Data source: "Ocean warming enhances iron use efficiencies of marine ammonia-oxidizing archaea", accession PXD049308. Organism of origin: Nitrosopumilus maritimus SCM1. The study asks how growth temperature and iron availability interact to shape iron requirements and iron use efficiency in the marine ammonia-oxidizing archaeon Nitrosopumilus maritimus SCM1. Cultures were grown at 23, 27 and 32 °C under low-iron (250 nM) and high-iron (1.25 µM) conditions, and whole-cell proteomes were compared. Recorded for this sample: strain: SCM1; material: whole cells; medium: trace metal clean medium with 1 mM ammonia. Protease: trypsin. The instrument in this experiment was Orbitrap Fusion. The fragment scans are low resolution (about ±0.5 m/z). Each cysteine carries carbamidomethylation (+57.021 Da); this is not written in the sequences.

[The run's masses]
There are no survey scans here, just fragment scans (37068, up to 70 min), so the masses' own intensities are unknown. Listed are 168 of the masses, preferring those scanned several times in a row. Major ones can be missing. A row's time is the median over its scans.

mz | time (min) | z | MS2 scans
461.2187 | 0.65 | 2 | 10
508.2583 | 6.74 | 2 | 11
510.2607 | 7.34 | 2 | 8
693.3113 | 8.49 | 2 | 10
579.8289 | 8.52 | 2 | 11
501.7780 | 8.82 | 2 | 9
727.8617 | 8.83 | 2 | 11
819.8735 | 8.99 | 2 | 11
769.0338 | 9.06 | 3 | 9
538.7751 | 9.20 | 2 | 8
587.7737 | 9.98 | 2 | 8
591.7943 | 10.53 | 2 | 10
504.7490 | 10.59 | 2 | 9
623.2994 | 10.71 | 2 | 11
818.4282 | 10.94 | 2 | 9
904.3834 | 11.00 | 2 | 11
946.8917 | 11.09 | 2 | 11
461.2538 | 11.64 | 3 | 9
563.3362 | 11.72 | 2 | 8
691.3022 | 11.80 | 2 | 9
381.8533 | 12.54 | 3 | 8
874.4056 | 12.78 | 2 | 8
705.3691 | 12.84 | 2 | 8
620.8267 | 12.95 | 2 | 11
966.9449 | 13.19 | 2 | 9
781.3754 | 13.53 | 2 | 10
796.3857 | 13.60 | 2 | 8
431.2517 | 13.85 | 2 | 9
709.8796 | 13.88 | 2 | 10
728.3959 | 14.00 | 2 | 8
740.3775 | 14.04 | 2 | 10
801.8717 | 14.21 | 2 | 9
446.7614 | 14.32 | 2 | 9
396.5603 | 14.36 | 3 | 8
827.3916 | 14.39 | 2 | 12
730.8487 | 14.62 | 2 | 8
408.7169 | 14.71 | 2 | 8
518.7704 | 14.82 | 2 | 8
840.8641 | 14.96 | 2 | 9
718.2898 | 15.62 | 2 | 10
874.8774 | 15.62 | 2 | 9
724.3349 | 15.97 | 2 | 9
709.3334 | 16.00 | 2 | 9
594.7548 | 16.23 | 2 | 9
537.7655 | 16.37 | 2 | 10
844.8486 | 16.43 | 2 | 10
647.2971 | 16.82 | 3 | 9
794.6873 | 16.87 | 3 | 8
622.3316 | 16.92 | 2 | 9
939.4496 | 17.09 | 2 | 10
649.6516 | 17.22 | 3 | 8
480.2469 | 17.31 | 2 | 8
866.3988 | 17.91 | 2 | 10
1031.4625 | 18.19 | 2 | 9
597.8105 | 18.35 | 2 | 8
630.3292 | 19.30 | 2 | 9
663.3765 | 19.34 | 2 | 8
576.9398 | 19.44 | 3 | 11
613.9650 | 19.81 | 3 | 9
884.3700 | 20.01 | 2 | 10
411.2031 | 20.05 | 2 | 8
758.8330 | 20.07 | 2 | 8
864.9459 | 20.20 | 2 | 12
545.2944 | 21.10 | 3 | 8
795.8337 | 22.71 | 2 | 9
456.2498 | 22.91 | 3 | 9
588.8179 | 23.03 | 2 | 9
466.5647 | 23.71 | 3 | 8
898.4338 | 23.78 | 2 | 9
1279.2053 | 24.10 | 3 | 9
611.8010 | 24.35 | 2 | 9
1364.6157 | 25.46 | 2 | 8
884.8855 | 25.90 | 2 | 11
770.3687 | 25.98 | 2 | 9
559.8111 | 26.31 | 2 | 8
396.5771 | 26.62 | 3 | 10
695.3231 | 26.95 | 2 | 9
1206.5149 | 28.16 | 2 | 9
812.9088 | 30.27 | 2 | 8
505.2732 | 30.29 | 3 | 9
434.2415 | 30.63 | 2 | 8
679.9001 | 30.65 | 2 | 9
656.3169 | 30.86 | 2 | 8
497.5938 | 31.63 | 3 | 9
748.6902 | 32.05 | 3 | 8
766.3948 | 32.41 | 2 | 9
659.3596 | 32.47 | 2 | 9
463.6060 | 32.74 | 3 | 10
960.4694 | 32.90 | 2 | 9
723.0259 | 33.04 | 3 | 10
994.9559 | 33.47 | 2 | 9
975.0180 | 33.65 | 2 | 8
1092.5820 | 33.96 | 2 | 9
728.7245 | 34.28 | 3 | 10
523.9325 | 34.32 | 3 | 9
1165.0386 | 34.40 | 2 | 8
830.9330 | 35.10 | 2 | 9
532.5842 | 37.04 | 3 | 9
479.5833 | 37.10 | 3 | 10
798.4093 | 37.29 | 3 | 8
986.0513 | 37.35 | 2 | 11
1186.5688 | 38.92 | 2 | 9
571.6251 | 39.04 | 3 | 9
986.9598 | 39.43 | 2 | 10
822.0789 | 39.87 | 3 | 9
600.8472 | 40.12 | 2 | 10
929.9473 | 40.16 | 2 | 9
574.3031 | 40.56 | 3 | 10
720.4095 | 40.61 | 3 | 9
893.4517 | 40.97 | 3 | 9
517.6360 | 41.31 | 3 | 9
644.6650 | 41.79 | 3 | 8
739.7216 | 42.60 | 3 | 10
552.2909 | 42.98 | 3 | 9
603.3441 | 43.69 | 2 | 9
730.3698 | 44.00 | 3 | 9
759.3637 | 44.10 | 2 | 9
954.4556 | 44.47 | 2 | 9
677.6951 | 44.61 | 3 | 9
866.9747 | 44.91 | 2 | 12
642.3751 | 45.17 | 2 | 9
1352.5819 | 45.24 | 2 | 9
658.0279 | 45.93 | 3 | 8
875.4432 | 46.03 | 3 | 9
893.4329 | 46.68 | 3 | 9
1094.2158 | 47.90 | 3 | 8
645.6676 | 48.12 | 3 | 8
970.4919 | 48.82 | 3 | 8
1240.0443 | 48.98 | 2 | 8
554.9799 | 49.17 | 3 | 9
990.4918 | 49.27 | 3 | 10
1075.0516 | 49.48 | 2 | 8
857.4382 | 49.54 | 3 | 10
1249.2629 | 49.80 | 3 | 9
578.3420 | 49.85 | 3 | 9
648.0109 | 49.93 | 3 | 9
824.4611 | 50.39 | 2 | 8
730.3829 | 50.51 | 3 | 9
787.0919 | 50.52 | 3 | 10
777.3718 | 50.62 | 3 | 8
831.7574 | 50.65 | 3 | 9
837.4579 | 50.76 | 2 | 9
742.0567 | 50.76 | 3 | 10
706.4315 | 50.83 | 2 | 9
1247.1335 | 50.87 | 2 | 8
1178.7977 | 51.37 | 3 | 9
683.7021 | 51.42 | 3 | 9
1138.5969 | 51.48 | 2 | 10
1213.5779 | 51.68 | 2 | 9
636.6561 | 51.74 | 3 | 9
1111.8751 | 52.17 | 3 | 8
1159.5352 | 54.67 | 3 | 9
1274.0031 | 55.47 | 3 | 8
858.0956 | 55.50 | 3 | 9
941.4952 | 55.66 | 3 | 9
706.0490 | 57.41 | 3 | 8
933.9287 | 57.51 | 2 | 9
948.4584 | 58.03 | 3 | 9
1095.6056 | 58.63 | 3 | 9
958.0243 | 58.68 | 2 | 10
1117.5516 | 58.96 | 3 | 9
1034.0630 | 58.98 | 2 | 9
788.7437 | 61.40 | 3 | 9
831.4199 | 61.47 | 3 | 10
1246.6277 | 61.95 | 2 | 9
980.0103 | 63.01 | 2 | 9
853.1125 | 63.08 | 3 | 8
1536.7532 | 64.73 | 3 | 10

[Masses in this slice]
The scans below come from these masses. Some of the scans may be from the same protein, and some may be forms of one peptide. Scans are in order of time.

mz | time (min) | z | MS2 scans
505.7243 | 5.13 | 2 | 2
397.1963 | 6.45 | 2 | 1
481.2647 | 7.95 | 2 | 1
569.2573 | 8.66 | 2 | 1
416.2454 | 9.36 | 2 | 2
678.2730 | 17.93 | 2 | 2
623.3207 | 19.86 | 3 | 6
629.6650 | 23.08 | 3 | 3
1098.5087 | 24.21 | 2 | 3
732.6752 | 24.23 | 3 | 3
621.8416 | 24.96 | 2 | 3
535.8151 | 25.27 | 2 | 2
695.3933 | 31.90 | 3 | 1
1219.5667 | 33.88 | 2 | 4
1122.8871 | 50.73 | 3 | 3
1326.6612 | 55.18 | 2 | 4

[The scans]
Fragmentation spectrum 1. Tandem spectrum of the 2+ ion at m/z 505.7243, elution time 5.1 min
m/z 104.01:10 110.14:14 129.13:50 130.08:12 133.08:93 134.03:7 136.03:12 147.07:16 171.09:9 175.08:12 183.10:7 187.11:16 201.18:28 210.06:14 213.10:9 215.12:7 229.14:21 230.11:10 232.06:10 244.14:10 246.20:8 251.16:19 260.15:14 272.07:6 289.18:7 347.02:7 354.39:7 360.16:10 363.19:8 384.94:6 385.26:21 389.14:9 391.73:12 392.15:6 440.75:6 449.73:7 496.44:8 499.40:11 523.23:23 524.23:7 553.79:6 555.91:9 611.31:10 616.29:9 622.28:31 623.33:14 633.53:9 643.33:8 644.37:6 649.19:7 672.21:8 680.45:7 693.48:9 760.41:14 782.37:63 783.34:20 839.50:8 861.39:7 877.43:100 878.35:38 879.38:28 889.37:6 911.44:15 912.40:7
What it could be:
- VECVCSTR - confident
Peaks accounted for: 175.08 (y1), 201.18 (a2), 229.14 (b2), 363.19 (y3), 389.14 (b3), 391.73 (y6 2+), 523.23 (y4), 524.23 (y4 13C), 622.28 (y5), 623.33 (y5 13C), 782.37 (y6), 783.34 (y6 13C), 911.44 (y7), 912.40 (y7 13C)

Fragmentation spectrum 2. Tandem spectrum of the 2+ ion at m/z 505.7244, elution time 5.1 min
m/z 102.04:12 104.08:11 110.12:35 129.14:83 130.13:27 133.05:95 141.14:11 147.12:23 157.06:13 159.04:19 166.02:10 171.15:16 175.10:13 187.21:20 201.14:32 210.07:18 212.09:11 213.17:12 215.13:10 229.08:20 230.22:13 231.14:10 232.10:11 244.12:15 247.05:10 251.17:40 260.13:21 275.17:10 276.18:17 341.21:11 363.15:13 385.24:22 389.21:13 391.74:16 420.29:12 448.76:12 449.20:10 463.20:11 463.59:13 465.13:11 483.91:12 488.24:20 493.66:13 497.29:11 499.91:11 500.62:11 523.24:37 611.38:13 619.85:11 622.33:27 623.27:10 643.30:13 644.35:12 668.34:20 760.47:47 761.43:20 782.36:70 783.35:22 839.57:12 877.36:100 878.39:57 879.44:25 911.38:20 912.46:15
The same precursor as scan 1 and at about the same time. The peaks in common include that scan's b3, y1, y3, y4, y5, y6, y6 2+ and y7.
What it could be:
- VECVCSTR - confident
Peaks accounted for: 175.10 (y1), 201.14 (a2), 229.08 (b2), 276.18 (y2), 363.15 (y3), 389.21 (b3), 391.74 (y6 2+), 488.24 (b4), 523.24 (y4), 622.33 (y5), 623.27 (y5 13C), 782.36 (y6), 783.35 (y6 13C), 911.38 (y7)

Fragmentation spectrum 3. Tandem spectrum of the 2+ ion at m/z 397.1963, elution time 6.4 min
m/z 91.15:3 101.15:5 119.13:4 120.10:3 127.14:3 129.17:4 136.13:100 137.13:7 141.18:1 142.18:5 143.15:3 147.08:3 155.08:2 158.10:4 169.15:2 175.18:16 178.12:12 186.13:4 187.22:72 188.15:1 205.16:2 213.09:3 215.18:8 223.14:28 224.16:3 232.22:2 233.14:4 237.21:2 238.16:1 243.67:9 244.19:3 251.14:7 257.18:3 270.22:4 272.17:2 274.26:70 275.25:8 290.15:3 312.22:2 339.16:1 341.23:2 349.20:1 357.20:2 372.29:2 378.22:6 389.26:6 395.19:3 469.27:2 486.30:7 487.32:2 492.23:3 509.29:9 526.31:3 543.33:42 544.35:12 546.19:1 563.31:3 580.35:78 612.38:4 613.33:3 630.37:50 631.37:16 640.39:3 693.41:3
What it could be:
- YSGPDVR - confident
Peaks accounted for: 158.10 (y1-NH3), 175.18 (y1), 223.14 (a2), 233.14 (b2-H2O), 243.67 (y4 2+), 251.14 (b2), 257.18 (y2-NH3), 272.17 (y5 2+), 274.26 (y2), 290.15 (b3-H2O), 389.26 (y3), 469.27 (y4-NH3), 486.30 (y4), 487.32 (y4 13C), 492.23 (a5), 526.31 (y5-NH3), 543.33 (y5), 544.35 (y5 13C), 612.38 (y6-H2O), 630.37 (y6), 631.37 (y6 13C)

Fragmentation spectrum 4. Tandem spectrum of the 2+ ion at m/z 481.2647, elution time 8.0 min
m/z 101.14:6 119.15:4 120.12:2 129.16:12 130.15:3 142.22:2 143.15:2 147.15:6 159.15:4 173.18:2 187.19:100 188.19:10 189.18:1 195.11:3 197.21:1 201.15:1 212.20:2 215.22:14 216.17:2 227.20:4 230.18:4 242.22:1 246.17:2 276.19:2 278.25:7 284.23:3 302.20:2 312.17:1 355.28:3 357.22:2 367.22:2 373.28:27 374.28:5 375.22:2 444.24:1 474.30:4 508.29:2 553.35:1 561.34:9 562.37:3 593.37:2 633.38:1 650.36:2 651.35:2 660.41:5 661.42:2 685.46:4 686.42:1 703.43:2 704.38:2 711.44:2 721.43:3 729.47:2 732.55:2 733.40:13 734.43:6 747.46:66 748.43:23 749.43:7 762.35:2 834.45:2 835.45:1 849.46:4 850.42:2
What it could be:
- TISVSTPEK - confident
Peaks accounted for: 129.16 (y1-H2O), 147.15 (y1), 187.19 (a2), 215.22 (b2), 276.19 (y2), 284.23 (b3-H2O), 302.20 (b3), 355.28 (y3-H2O), 373.28 (y3), 474.30 (y4), 561.34 (y5), 562.37 (y5 13C), 660.41 (y6), 661.42 (y6 13C), 747.46 (y7), 748.43 (y7 13C)

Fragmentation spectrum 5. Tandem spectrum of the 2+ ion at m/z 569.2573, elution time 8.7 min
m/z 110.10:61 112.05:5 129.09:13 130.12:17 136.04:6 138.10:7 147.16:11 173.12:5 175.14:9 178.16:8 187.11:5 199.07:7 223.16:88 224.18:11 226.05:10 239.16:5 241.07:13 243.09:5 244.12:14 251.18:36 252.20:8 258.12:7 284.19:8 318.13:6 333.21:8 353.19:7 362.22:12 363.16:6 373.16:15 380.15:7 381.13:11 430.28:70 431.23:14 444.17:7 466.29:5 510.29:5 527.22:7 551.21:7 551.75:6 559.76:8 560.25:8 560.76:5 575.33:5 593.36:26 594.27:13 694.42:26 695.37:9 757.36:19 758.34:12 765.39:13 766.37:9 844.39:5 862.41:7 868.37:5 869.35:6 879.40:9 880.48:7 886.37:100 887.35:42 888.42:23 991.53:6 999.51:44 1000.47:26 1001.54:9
What it could be:
- [Acetyl]-SENATYPGEK - confident
Peaks accounted for: 129.09 (y1-H2O), 130.12 (b1), 136.04 (imm. Y), 147.16 (y1), 241.07 (b2-H2O), 258.12 (y2-H2O), 333.21 (y3), 373.16 (b3), 430.28 (y4), 431.23 (y4 13C), 444.17 (b4), 527.22 (b5-H2O), 560.25 (p-H2O 2+), 575.33 (y5-H2O), 593.36 (y5), 594.27 (y5 13C), 694.42 (y6), 695.37 (y6 13C), 765.39 (y7), 844.39 (b8-H2O), 879.40 (y8)

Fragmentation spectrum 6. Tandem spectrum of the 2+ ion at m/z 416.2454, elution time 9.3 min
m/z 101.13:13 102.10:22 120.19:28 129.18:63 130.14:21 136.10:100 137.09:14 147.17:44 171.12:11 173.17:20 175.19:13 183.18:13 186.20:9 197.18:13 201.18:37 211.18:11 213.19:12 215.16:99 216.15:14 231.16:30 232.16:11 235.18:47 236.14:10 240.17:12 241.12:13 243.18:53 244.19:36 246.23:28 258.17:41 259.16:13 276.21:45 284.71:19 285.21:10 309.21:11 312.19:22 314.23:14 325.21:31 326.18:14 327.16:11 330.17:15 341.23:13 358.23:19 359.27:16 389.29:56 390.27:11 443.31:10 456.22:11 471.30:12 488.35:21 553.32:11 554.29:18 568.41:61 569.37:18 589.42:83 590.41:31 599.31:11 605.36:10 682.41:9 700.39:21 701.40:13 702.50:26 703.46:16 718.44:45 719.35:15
What it could be:
- LETVIEK - confident
Peaks accounted for: 129.18 (y1-H2O), 147.17 (y1), 215.16 (a2), 243.18 (b2), 276.21 (y2), 389.29 (y3), 390.27 (y3 13C), 443.31 (b4), 471.30 (y4-NH3), 488.35 (y4), 589.42 (y5), 590.41 (y5 13C), 700.39 (y6-H2O), 718.44 (y6), 719.35 (y6 13C)

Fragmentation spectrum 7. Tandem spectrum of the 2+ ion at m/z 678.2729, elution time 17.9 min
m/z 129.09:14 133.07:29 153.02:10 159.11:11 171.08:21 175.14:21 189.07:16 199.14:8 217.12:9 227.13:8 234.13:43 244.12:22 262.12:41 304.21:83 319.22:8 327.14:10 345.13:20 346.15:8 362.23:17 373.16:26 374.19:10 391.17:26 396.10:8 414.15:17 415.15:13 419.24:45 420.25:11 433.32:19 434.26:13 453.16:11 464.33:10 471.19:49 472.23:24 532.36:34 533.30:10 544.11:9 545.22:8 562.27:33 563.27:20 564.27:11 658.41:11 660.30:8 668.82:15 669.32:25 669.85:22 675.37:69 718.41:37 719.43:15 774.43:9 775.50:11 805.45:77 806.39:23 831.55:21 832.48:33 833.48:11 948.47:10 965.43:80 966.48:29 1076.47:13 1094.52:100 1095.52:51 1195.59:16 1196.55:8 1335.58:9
What it could be:
- CTECSWIDER - confident
Peaks accounted for: 133.07 (a1), 159.11 (imm. W), 175.14 (y1), 234.13 (a2), 244.12 (b2-H2O), 262.12 (b2), 304.21 (y2), 373.16 (b3-H2O), 391.17 (b3), 419.24 (y3), 420.25 (y3 13C), 532.36 (y4), 533.30 (y4 13C), 669.32 (p-H2O 2+), 718.41 (y5), 719.43 (y5 13C), 805.45 (y6), 806.39 (y6 13C), 948.47 (y7-NH3), 965.43 (y7), 966.48 (y7 13C), 1076.47 (y8-H2O), 1094.52 (y8), 1095.52 (y8 13C), 1195.59 (y9), 1196.55 (y9 13C)

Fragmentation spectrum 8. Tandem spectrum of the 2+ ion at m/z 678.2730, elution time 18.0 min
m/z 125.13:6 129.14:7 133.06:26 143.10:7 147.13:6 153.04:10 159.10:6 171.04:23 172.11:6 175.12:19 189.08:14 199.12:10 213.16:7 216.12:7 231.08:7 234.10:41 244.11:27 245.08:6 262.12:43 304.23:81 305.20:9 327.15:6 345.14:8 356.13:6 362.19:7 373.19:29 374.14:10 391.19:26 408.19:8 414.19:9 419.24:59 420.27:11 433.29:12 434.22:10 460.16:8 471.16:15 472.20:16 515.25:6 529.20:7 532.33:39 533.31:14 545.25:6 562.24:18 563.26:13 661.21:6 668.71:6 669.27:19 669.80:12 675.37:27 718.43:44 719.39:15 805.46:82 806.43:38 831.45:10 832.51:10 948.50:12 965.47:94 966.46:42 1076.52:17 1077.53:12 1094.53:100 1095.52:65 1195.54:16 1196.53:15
Same precursor as scan 7 and at about the same time. Recurring here: scan 7's y2, y3, y4, y5, y6, y7, y8 and y9.
What it could be:
- CTECSWIDER - confident
Peaks accounted for: 133.06 (a1), 159.10 (imm. W), 175.12 (y1), 234.10 (a2), 244.11 (b2-H2O), 262.12 (b2), 304.23 (y2), 373.19 (b3-H2O), 374.14 (b3-H2O 13C), 391.19 (b3), 419.24 (y3), 420.27 (y3 13C), 515.25 (y4-NH3), 532.33 (y4), 533.31 (y4 13C), 669.27 (p-H2O 2+), 718.43 (y5), 719.39 (y5 13C), 805.46 (y6), 806.43 (y6 13C), 948.50 (y7-NH3), 965.47 (y7), 966.46 (y7 13C), 1076.52 (y8-H2O), 1094.53 (y8), 1095.52 (y8 13C), 1195.54 (y9), 1196.53 (y9 13C)

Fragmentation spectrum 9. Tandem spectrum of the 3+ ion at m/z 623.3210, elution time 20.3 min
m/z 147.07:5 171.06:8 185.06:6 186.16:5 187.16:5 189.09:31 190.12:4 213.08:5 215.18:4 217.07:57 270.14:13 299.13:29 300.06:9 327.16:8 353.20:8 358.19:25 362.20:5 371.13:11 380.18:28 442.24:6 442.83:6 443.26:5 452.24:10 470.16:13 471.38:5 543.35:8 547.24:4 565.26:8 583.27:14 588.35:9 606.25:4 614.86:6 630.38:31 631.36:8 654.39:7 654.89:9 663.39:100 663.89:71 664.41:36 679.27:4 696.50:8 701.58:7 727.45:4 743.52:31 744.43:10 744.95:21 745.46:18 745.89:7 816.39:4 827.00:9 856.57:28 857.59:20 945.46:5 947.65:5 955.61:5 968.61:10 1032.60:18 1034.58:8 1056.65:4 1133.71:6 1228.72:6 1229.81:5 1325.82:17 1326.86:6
What it could be:
- SEYYPGDTVIISGKPNK - confident
Peaks accounted for: 147.07 (y1), 189.09 (a2), 217.07 (b2), 353.20 (y10 3+), 358.19 (y3), 362.20 (b3-H2O), 380.18 (b3), 543.35 (y5), 614.86 (y12 2+), 630.38 (y6), 631.36 (y6 13C), 663.39 (y13 2+ or b12 2+), 679.27 (b6-H2O), 743.52 (y7), 744.43 (y7 13C), 744.95 (y14 2+), 856.57 (y8), 857.59 (y8 13C), 955.61 (y9), 1056.65 (y10), 1228.72 (y12), 1229.81 (y12 13C), 1325.82 (y13), 1326.86 (y13 13C)

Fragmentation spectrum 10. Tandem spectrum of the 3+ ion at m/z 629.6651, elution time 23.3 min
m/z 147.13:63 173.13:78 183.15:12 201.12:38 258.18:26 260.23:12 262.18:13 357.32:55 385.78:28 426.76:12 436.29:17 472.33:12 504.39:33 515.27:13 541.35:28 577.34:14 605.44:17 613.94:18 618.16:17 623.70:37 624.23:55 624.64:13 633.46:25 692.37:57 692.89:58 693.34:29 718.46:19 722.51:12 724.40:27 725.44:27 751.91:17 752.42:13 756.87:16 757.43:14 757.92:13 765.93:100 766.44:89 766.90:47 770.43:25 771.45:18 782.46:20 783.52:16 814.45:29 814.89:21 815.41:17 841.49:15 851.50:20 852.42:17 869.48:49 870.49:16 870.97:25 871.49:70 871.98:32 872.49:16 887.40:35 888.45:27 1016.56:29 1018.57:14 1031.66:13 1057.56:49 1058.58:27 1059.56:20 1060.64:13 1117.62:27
What it could be:
- SIRPSPSGSFTHEFPIK - confident
Peaks accounted for: 147.13 (y1), 173.13 (a2), 183.15 (b2-H2O), 201.12 (b2), 260.23 (y2), 357.32 (y3), 385.78 (y6 2+), 436.29 (b4-H2O or y7 2+), 504.39 (y4), 541.35 (b5), 623.70 (p-H2O 3+), 633.46 (y5), 692.37 (b13 2+), 725.44 (b7), 752.42 (y6-H2O), 756.87 (b14-H2O 2+ or y14-H2O 2+), 765.93 (y14 2+ or b14 2+), 770.43 (y6), 782.46 (b8), 814.45 (b15 2+), 851.50 (b9-H2O), 869.48 (b9), 870.49 (b9 13C), 870.97 (b16 2+), 871.49 (y7), 1016.56 (b10), 1018.57 (y8), 1117.62 (b11)

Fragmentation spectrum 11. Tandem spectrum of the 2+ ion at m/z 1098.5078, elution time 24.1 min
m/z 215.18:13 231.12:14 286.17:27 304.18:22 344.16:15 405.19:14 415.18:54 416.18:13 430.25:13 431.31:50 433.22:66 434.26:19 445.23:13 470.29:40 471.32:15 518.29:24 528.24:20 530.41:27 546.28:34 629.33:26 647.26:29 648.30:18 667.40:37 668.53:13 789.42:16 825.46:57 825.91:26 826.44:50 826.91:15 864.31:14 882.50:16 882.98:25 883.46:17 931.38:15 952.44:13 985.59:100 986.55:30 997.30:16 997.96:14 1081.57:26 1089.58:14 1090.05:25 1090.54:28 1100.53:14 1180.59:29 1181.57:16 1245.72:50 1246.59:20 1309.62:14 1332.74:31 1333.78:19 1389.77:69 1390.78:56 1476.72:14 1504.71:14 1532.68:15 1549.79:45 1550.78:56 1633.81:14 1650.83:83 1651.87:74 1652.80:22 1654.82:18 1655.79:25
What it could be:
- SDTEITCGSFICGTHVGQVK - confident
Peaks accounted for: 286.17 (b3-H2O), 304.18 (b3), 405.19 (a4), 415.18 (b4-H2O), 416.18 (b4-H2O 13C), 431.31 (y4), 433.22 (b4), 434.26 (b4 13C), 518.29 (a5), 528.24 (b5-H2O), 530.41 (y5), 546.28 (b5), 629.33 (b6-H2O), 647.26 (b6), 667.40 (y6), 668.53 (y6 13C), 789.42 (b7-H2O), 825.46 (y8), 825.91 (y15 2+), 864.31 (b8), 882.50 (y16 2+), 883.46 (b16 2+), 985.59 (y9), 986.55 (y9 13C), 1081.57 (y10-NH3), 1089.58 (p-H2O 2+), 1245.72 (y11), 1246.59 (y11 13C), 1332.74 (y12), 1333.78 (y12 13C), 1389.77 (y13), 1390.78 (y13 13C), 1532.68 (y14-NH3), 1549.79 (y14), 1633.81 (y15-NH3), 1650.83 (y15), 1651.87 (y15 13C)

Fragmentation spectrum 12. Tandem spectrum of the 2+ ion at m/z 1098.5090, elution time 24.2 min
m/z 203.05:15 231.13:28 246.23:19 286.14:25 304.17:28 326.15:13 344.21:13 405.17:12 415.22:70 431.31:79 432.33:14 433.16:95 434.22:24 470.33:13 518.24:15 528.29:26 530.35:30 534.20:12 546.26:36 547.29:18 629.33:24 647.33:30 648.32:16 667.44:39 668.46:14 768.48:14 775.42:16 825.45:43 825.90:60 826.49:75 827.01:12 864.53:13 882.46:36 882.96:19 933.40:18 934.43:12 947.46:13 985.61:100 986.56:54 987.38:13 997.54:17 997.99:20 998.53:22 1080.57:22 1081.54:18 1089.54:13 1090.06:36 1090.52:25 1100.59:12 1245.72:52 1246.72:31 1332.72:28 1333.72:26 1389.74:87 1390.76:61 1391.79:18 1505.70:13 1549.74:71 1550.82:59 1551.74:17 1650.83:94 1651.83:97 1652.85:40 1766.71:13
The same precursor as scan 11 and at about the same time. The peaks in common include that scan's y9, y11, y12, y13, y14, y15, y15 2+ and y16 2+.
What it could be:
- SDTEITCGSFICGTHVGQVK - confident
Peaks accounted for: 203.05 (b2), 246.23 (y2), 286.14 (b3-H2O), 304.17 (b3), 405.17 (a4), 415.22 (b4-H2O), 431.31 (y4), 432.33 (y4 13C), 433.16 (b4), 434.22 (b4 13C), 518.24 (a5), 528.29 (b5-H2O), 530.35 (y5), 546.26 (b5), 629.33 (b6-H2O), 647.33 (b6), 648.32 (b6 13C), 667.44 (y6), 668.46 (y6 13C), 768.48 (y7), 775.42 (y14 2+), 825.45 (y8), 825.90 (y15 2+), 864.53 (b8), 882.46 (y16 2+), 933.40 (b9-H2O), 934.43 (b9-H2O 13C), 985.61 (y9), 986.56 (y9 13C), 997.54 (y18 2+), 1080.57 (y10-H2O or b10-H2O), 1089.54 (p-H2O 2+), 1245.72 (y11), 1246.72 (y11 13C), 1332.72 (y12), 1333.72 (y12 13C), 1389.74 (y13), 1390.76 (y13 13C), 1549.74 (y14), 1550.82 (y14 13C), 1650.83 (y15), 1651.83 (y15 13C)

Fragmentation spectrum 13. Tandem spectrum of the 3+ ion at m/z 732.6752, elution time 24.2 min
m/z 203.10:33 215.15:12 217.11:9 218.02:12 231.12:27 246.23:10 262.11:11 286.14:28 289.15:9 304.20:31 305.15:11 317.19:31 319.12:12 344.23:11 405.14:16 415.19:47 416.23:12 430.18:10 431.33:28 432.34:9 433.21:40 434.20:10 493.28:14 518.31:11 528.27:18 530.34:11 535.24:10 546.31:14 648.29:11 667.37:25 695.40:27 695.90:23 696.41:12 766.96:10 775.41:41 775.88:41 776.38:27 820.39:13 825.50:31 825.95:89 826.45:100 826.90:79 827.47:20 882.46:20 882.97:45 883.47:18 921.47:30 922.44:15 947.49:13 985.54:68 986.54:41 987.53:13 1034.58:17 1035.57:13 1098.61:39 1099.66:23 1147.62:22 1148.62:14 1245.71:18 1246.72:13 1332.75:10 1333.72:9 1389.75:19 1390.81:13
Same neutral mass as scan 12, in a different charge state and at about the same time. The peaks in common include that scan's y8, y9, y11, y12, y13, y14 2+, y15 2+ and y16 2+.
What it could be:
- SDTEITCGSFICGTHVGQVK - confident
Peaks accounted for: 203.10 (b2), 246.23 (y2), 286.14 (b3-H2O), 304.20 (b3), 415.19 (b4-H2O), 416.23 (b4-H2O 13C), 431.33 (y4), 432.34 (y4 13C), 433.21 (b4), 434.20 (b4 13C), 493.28 (y9 2+), 518.31 (a5), 528.27 (b5-H2O), 530.34 (y5), 546.31 (b5), 695.40 (y13 2+), 775.41 (y14 2+), 825.50 (y8), 825.95 (y15 2+), 882.46 (y16 2+), 985.54 (y9), 986.54 (y9 13C), 1098.61 (y10), 1099.66 (y10 13C), 1245.71 (y11), 1246.72 (y11 13C), 1332.75 (y12), 1333.72 (y12 13C), 1389.75 (y13), 1390.81 (y13 13C)

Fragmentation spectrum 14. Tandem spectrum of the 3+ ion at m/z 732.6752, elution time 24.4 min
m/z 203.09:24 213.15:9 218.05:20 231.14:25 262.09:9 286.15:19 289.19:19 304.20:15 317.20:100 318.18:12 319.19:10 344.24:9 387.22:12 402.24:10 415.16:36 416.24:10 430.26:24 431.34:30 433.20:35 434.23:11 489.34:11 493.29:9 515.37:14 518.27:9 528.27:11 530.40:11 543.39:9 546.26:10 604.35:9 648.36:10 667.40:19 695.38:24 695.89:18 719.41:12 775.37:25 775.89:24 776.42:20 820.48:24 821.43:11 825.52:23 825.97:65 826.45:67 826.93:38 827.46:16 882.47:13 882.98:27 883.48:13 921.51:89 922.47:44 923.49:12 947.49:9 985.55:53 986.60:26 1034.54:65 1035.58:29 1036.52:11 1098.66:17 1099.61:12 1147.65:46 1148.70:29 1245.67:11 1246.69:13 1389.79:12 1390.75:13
Same precursor as scan 13 and at about the same time. The peaks in common include scan 13's y9 2+, y10, y11, y13, y13 2+, y14 2+, y15 2+ and y16 2+.
What it could be:
- SDTEITCGSFICGTHVGQVK - confident
Peaks accounted for: 203.09 (b2), 286.15 (b3-H2O), 304.20 (b3), 415.16 (b4-H2O), 416.24 (b4-H2O 13C), 431.34 (y4), 433.20 (b4), 434.23 (b4 13C), 493.29 (y9 2+), 518.27 (a5), 528.27 (b5-H2O), 530.40 (y5), 546.26 (b5), 667.40 (y6), 695.38 (y13 2+), 775.37 (y14 2+), 825.52 (y8), 825.97 (y15 2+), 882.47 (y16 2+), 883.48 (b16 2+), 985.55 (y9), 986.60 (y9 13C), 1098.66 (y10), 1099.61 (y10 13C), 1245.67 (y11), 1389.79 (y13), 1390.75 (y13 13C)

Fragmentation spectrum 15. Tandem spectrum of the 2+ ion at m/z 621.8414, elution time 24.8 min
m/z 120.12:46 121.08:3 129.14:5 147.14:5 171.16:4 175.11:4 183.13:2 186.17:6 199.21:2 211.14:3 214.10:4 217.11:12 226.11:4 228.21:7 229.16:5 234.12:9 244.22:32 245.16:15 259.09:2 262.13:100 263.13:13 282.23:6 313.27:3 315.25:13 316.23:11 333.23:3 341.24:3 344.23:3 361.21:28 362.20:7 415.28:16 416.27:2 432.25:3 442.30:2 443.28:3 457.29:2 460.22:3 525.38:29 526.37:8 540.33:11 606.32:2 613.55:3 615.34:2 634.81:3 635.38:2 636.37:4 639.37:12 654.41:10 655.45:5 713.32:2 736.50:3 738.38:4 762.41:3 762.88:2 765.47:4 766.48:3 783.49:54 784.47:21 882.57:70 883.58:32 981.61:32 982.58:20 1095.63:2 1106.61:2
What it could be:
- FNVVEEPLAPK - confident
Peaks accounted for: 129.14 (y1-H2O), 147.14 (y1), 226.11 (y2-H2O), 234.12 (a2), 244.22 (y2), 262.13 (b2), 315.25 (y3), 333.23 (a3), 344.23 (b3-NH3), 361.21 (b3), 362.20 (b3 13C), 432.25 (a4), 442.30 (b4-H2O), 443.28 (b4-NH3), 460.22 (b4), 525.38 (y5), 526.37 (y5 13C), 636.37 (y6-H2O), 654.41 (y6), 655.45 (y6 13C), 765.47 (y7-H2O), 783.49 (y7), 784.47 (y7 13C), 882.57 (y8), 883.58 (y8 13C), 981.61 (y9), 982.58 (y9 13C), 1095.63 (y10)

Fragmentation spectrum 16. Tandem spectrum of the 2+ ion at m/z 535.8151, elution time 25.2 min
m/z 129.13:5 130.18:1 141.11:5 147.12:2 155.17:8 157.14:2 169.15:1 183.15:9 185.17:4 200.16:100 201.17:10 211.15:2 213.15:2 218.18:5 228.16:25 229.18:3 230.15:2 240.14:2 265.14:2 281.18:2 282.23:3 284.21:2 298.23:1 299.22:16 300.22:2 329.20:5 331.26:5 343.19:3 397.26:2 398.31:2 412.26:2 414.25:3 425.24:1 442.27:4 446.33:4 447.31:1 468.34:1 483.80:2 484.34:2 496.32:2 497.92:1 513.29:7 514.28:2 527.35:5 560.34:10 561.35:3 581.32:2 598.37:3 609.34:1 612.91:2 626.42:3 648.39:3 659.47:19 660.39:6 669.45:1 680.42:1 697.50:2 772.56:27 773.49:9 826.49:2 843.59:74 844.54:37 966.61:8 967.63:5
What it could be:
- NIALVNDIAK - confident
Peaks accounted for: 129.13 (y1-H2O), 147.12 (y1), 200.16 (a2), 218.18 (y2), 228.16 (b2), 282.23 (b3-NH3), 299.22 (b3), 331.26 (y3), 446.33 (y4), 447.31 (y4 13C), 560.34 (y5), 561.35 (y5 13C), 659.47 (y6), 660.39 (y6 13C), 772.56 (y7), 773.49 (y7 13C), 843.59 (y8), 844.54 (y8 13C)

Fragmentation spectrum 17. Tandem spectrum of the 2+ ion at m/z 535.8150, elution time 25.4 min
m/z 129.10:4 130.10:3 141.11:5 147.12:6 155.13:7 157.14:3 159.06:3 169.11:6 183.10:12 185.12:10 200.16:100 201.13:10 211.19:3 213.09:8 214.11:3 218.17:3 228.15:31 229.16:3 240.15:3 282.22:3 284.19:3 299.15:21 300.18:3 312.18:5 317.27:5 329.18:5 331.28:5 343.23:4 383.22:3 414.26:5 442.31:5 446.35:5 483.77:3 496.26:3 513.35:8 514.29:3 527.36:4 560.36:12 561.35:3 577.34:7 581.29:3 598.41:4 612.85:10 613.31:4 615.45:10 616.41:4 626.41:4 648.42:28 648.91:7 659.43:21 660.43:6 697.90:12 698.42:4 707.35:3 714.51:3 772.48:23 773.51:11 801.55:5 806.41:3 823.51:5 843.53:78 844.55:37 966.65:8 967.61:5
Same precursor as scan 16 and at about the same time. Shared peaks include that scan's y1, y2, y3, y4, y5, y6, y7 and y8.
What it could be:
- NIALVNDIAK - confident
Peaks accounted for: 129.10 (y1-H2O), 147.12 (y1), 200.16 (a2), 211.19 (b2-NH3), 218.17 (y2), 228.15 (b2), 282.22 (b3-NH3), 299.15 (b3), 331.28 (y3), 446.35 (y4), 560.36 (y5), 561.35 (y5 13C), 659.43 (y6), 660.43 (y6 13C), 772.48 (y7), 773.51 (y7 13C), 843.53 (y8), 844.55 (y8 13C)

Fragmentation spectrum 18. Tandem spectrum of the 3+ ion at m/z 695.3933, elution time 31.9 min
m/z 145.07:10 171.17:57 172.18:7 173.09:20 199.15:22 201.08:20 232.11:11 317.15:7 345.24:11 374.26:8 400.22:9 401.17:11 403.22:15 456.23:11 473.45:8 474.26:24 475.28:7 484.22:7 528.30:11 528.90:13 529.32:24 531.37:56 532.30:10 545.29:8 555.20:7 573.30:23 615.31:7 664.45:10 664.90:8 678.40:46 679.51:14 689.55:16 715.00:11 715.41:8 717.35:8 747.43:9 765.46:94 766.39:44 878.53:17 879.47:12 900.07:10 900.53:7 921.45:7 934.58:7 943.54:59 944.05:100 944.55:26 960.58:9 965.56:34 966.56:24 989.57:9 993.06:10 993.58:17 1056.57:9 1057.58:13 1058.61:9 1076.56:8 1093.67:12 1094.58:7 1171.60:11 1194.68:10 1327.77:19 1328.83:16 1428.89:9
What it could be:
- VVSGSLLTPIKDEASNVNLK - probable
Peaks accounted for: 171.17 (a2), 199.15 (b2), 374.26 (y3), 456.23 (y4-NH3), 473.45 (y4), 484.22 (b10 2+), 664.45 (y12 2+), 689.55 (p-H2O 3+), 715.00 (y13 2+), 900.07 (y17 2+), 934.58 (y18-H2O 2+), 943.54 (y18 2+), 960.58 (b19-H2O 2+), 989.57 (y9), 993.06 (y19 2+), 1327.77 (y12), 1328.83 (y12 13C), 1428.89 (y13)

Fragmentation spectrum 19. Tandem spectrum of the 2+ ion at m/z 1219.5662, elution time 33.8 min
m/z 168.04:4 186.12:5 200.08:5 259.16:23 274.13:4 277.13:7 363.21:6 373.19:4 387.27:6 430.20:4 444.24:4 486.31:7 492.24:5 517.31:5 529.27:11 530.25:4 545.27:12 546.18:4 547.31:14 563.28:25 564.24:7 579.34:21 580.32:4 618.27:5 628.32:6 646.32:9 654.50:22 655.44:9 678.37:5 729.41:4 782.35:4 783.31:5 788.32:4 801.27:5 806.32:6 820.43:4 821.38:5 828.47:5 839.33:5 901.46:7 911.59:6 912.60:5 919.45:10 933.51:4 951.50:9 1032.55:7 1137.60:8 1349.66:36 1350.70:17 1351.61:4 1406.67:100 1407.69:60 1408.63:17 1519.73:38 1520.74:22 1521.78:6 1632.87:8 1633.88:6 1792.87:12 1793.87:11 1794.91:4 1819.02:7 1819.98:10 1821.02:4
What it could be:
- VSSESGVCIIGPDADCLVSESTR - confident
Peaks accounted for: 259.16 (y2-NH3), 274.13 (b3), 363.21 (y3), 492.24 (y4), 529.27 (b6-H2O), 547.31 (b6), 579.34 (y5), 580.32 (y5 13C), 628.32 (b7-H2O), 646.32 (b7), 678.37 (y6), 788.32 (b8-H2O), 806.32 (b8), 901.46 (b9-H2O), 919.45 (b9), 933.51 (y8-H2O), 951.50 (y8), 1032.55 (b10), 1137.60 (y10), 1349.66 (y12), 1350.70 (y12 13C), 1406.67 (y13), 1407.69 (y13 13C), 1519.73 (y14), 1520.74 (y14 13C), 1632.87 (y15), 1633.88 (y15 13C), 1792.87 (y16), 1793.87 (y16 13C)

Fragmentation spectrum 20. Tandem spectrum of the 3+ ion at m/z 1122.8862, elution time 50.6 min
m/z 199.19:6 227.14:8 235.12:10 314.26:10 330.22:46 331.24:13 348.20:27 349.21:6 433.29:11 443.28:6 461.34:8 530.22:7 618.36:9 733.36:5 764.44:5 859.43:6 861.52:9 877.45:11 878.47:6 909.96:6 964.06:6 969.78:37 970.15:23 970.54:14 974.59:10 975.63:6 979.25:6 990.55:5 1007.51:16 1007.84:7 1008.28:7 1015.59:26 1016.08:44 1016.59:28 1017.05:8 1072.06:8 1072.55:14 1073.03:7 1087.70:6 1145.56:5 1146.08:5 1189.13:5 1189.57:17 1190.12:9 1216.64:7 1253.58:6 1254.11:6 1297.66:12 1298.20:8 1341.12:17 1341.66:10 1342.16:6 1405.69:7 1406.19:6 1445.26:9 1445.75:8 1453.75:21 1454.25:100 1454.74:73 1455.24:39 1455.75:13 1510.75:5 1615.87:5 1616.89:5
What it could be:
- FSILPESSESFLPDSDWNVEILKDEQVSR - confident
Peaks accounted for: 235.12 (b2), 330.22 (b3-H2O), 348.20 (b3), 433.29 (a4), 443.28 (b4-H2O), 461.34 (b4), 618.36 (y5), 733.36 (y6), 861.52 (y7 or b8), 969.78 (b17 2+ or y25 3+), 974.59 (y8), 975.63 (y8 13C), 990.55 (b9), 1007.51 (y26 3+), 1015.59 (y17 2+), 1072.06 (y18 2+), 1087.70 (y9), 1145.56 (y19 2+), 1189.57 (y20 2+), 1216.64 (y10), 1341.12 (y23 2+), 1453.75 (y25 2+), 1615.87 (y13), 1616.89 (y13 13C)

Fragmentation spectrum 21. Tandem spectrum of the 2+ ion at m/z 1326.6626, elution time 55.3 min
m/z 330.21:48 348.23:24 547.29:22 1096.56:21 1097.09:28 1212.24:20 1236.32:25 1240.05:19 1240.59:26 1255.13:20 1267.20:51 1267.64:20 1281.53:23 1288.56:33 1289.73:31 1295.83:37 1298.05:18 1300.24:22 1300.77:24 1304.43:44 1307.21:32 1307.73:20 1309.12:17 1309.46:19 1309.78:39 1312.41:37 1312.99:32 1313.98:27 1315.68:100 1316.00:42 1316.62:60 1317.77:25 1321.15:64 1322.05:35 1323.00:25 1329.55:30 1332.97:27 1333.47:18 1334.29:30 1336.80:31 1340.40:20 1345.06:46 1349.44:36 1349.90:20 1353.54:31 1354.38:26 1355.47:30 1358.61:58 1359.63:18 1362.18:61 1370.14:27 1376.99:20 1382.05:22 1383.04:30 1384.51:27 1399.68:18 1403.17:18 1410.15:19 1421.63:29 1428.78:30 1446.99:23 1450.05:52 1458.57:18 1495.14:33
What it could be:
- FSILPESSESFLPDSDWNVEILK - possible
Peaks accounted for: 330.21 (b3-H2O), 348.23 (b3), 1096.56 (y19 2+), 1315.68 (y11), 1428.78 (y12)

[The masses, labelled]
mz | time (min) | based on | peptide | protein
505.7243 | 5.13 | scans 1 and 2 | VECVCSTR | csl4
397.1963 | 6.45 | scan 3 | YSGPDVR | LTD domain-containing protein (A9A383)
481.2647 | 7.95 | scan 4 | TISVSTPEK | LTD domain-containing protein (A9A383)
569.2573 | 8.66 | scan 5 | [Acetyl]-SENATYPGEK | csl4
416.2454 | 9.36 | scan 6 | LETVIEK | LTD domain-containing protein (A9A383)
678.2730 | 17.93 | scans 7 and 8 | CTECSWIDER | csl4
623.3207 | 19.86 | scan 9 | SEYYPGDTVIISGKPNK | LTD domain-containing protein (A9A383)
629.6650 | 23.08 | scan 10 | SIRPSPSGSFTHEFPIK | LTD domain-containing protein (A9A383)
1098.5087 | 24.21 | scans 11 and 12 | SDTEITCGSFICGTHVGQVK | LTD domain-containing protein (A9A383)
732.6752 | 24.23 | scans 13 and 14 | SDTEITCGSFICGTHVGQVK | LTD domain-containing protein (A9A383)
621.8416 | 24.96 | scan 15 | FNVVEEPLAPK | LTD domain-containing protein (A9A383)
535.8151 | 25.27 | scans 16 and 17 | NIALVNDIAK | csl4
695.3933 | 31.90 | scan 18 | VVSGSLLTPIKDEASNVNLK | LTD domain-containing protein (A9A383)
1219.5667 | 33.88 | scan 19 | VSSESGVCIIGPDADCLVSESTR | LTD domain-containing protein (A9A383)
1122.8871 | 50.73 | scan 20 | FSILPESSESFLPDSDWNVEILKDEQVSR | LTD domain-containing protein (A9A383)
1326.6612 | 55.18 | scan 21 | FSILPESSESFLPDSDWNVEILK (uncertain) | LTD domain-containing protein (A9A383), if the peptide is right

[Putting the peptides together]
- Scans 1, 2, 5, 7, 8, 16 and 17: 4 peptides of Exosome complex component Csl4 (csl4, A9A5Y4). These scans cover residues 2-11, 93-100, 106-115 and 158-167 of its 183 residues.
- Scans 3, 4, 6, 9, 10, 11, 12, 13, 14, 15, 18, 19 and 20: 10 peptides of LTD domain-containing protein (Nmar_0616, A9A383). These scans cover residues 850-866, 881-917, 941-958, 966-974, 985-1027, 1047-1053 and 1057-1085 of its 1096 residues. Scan 21 may belong here too.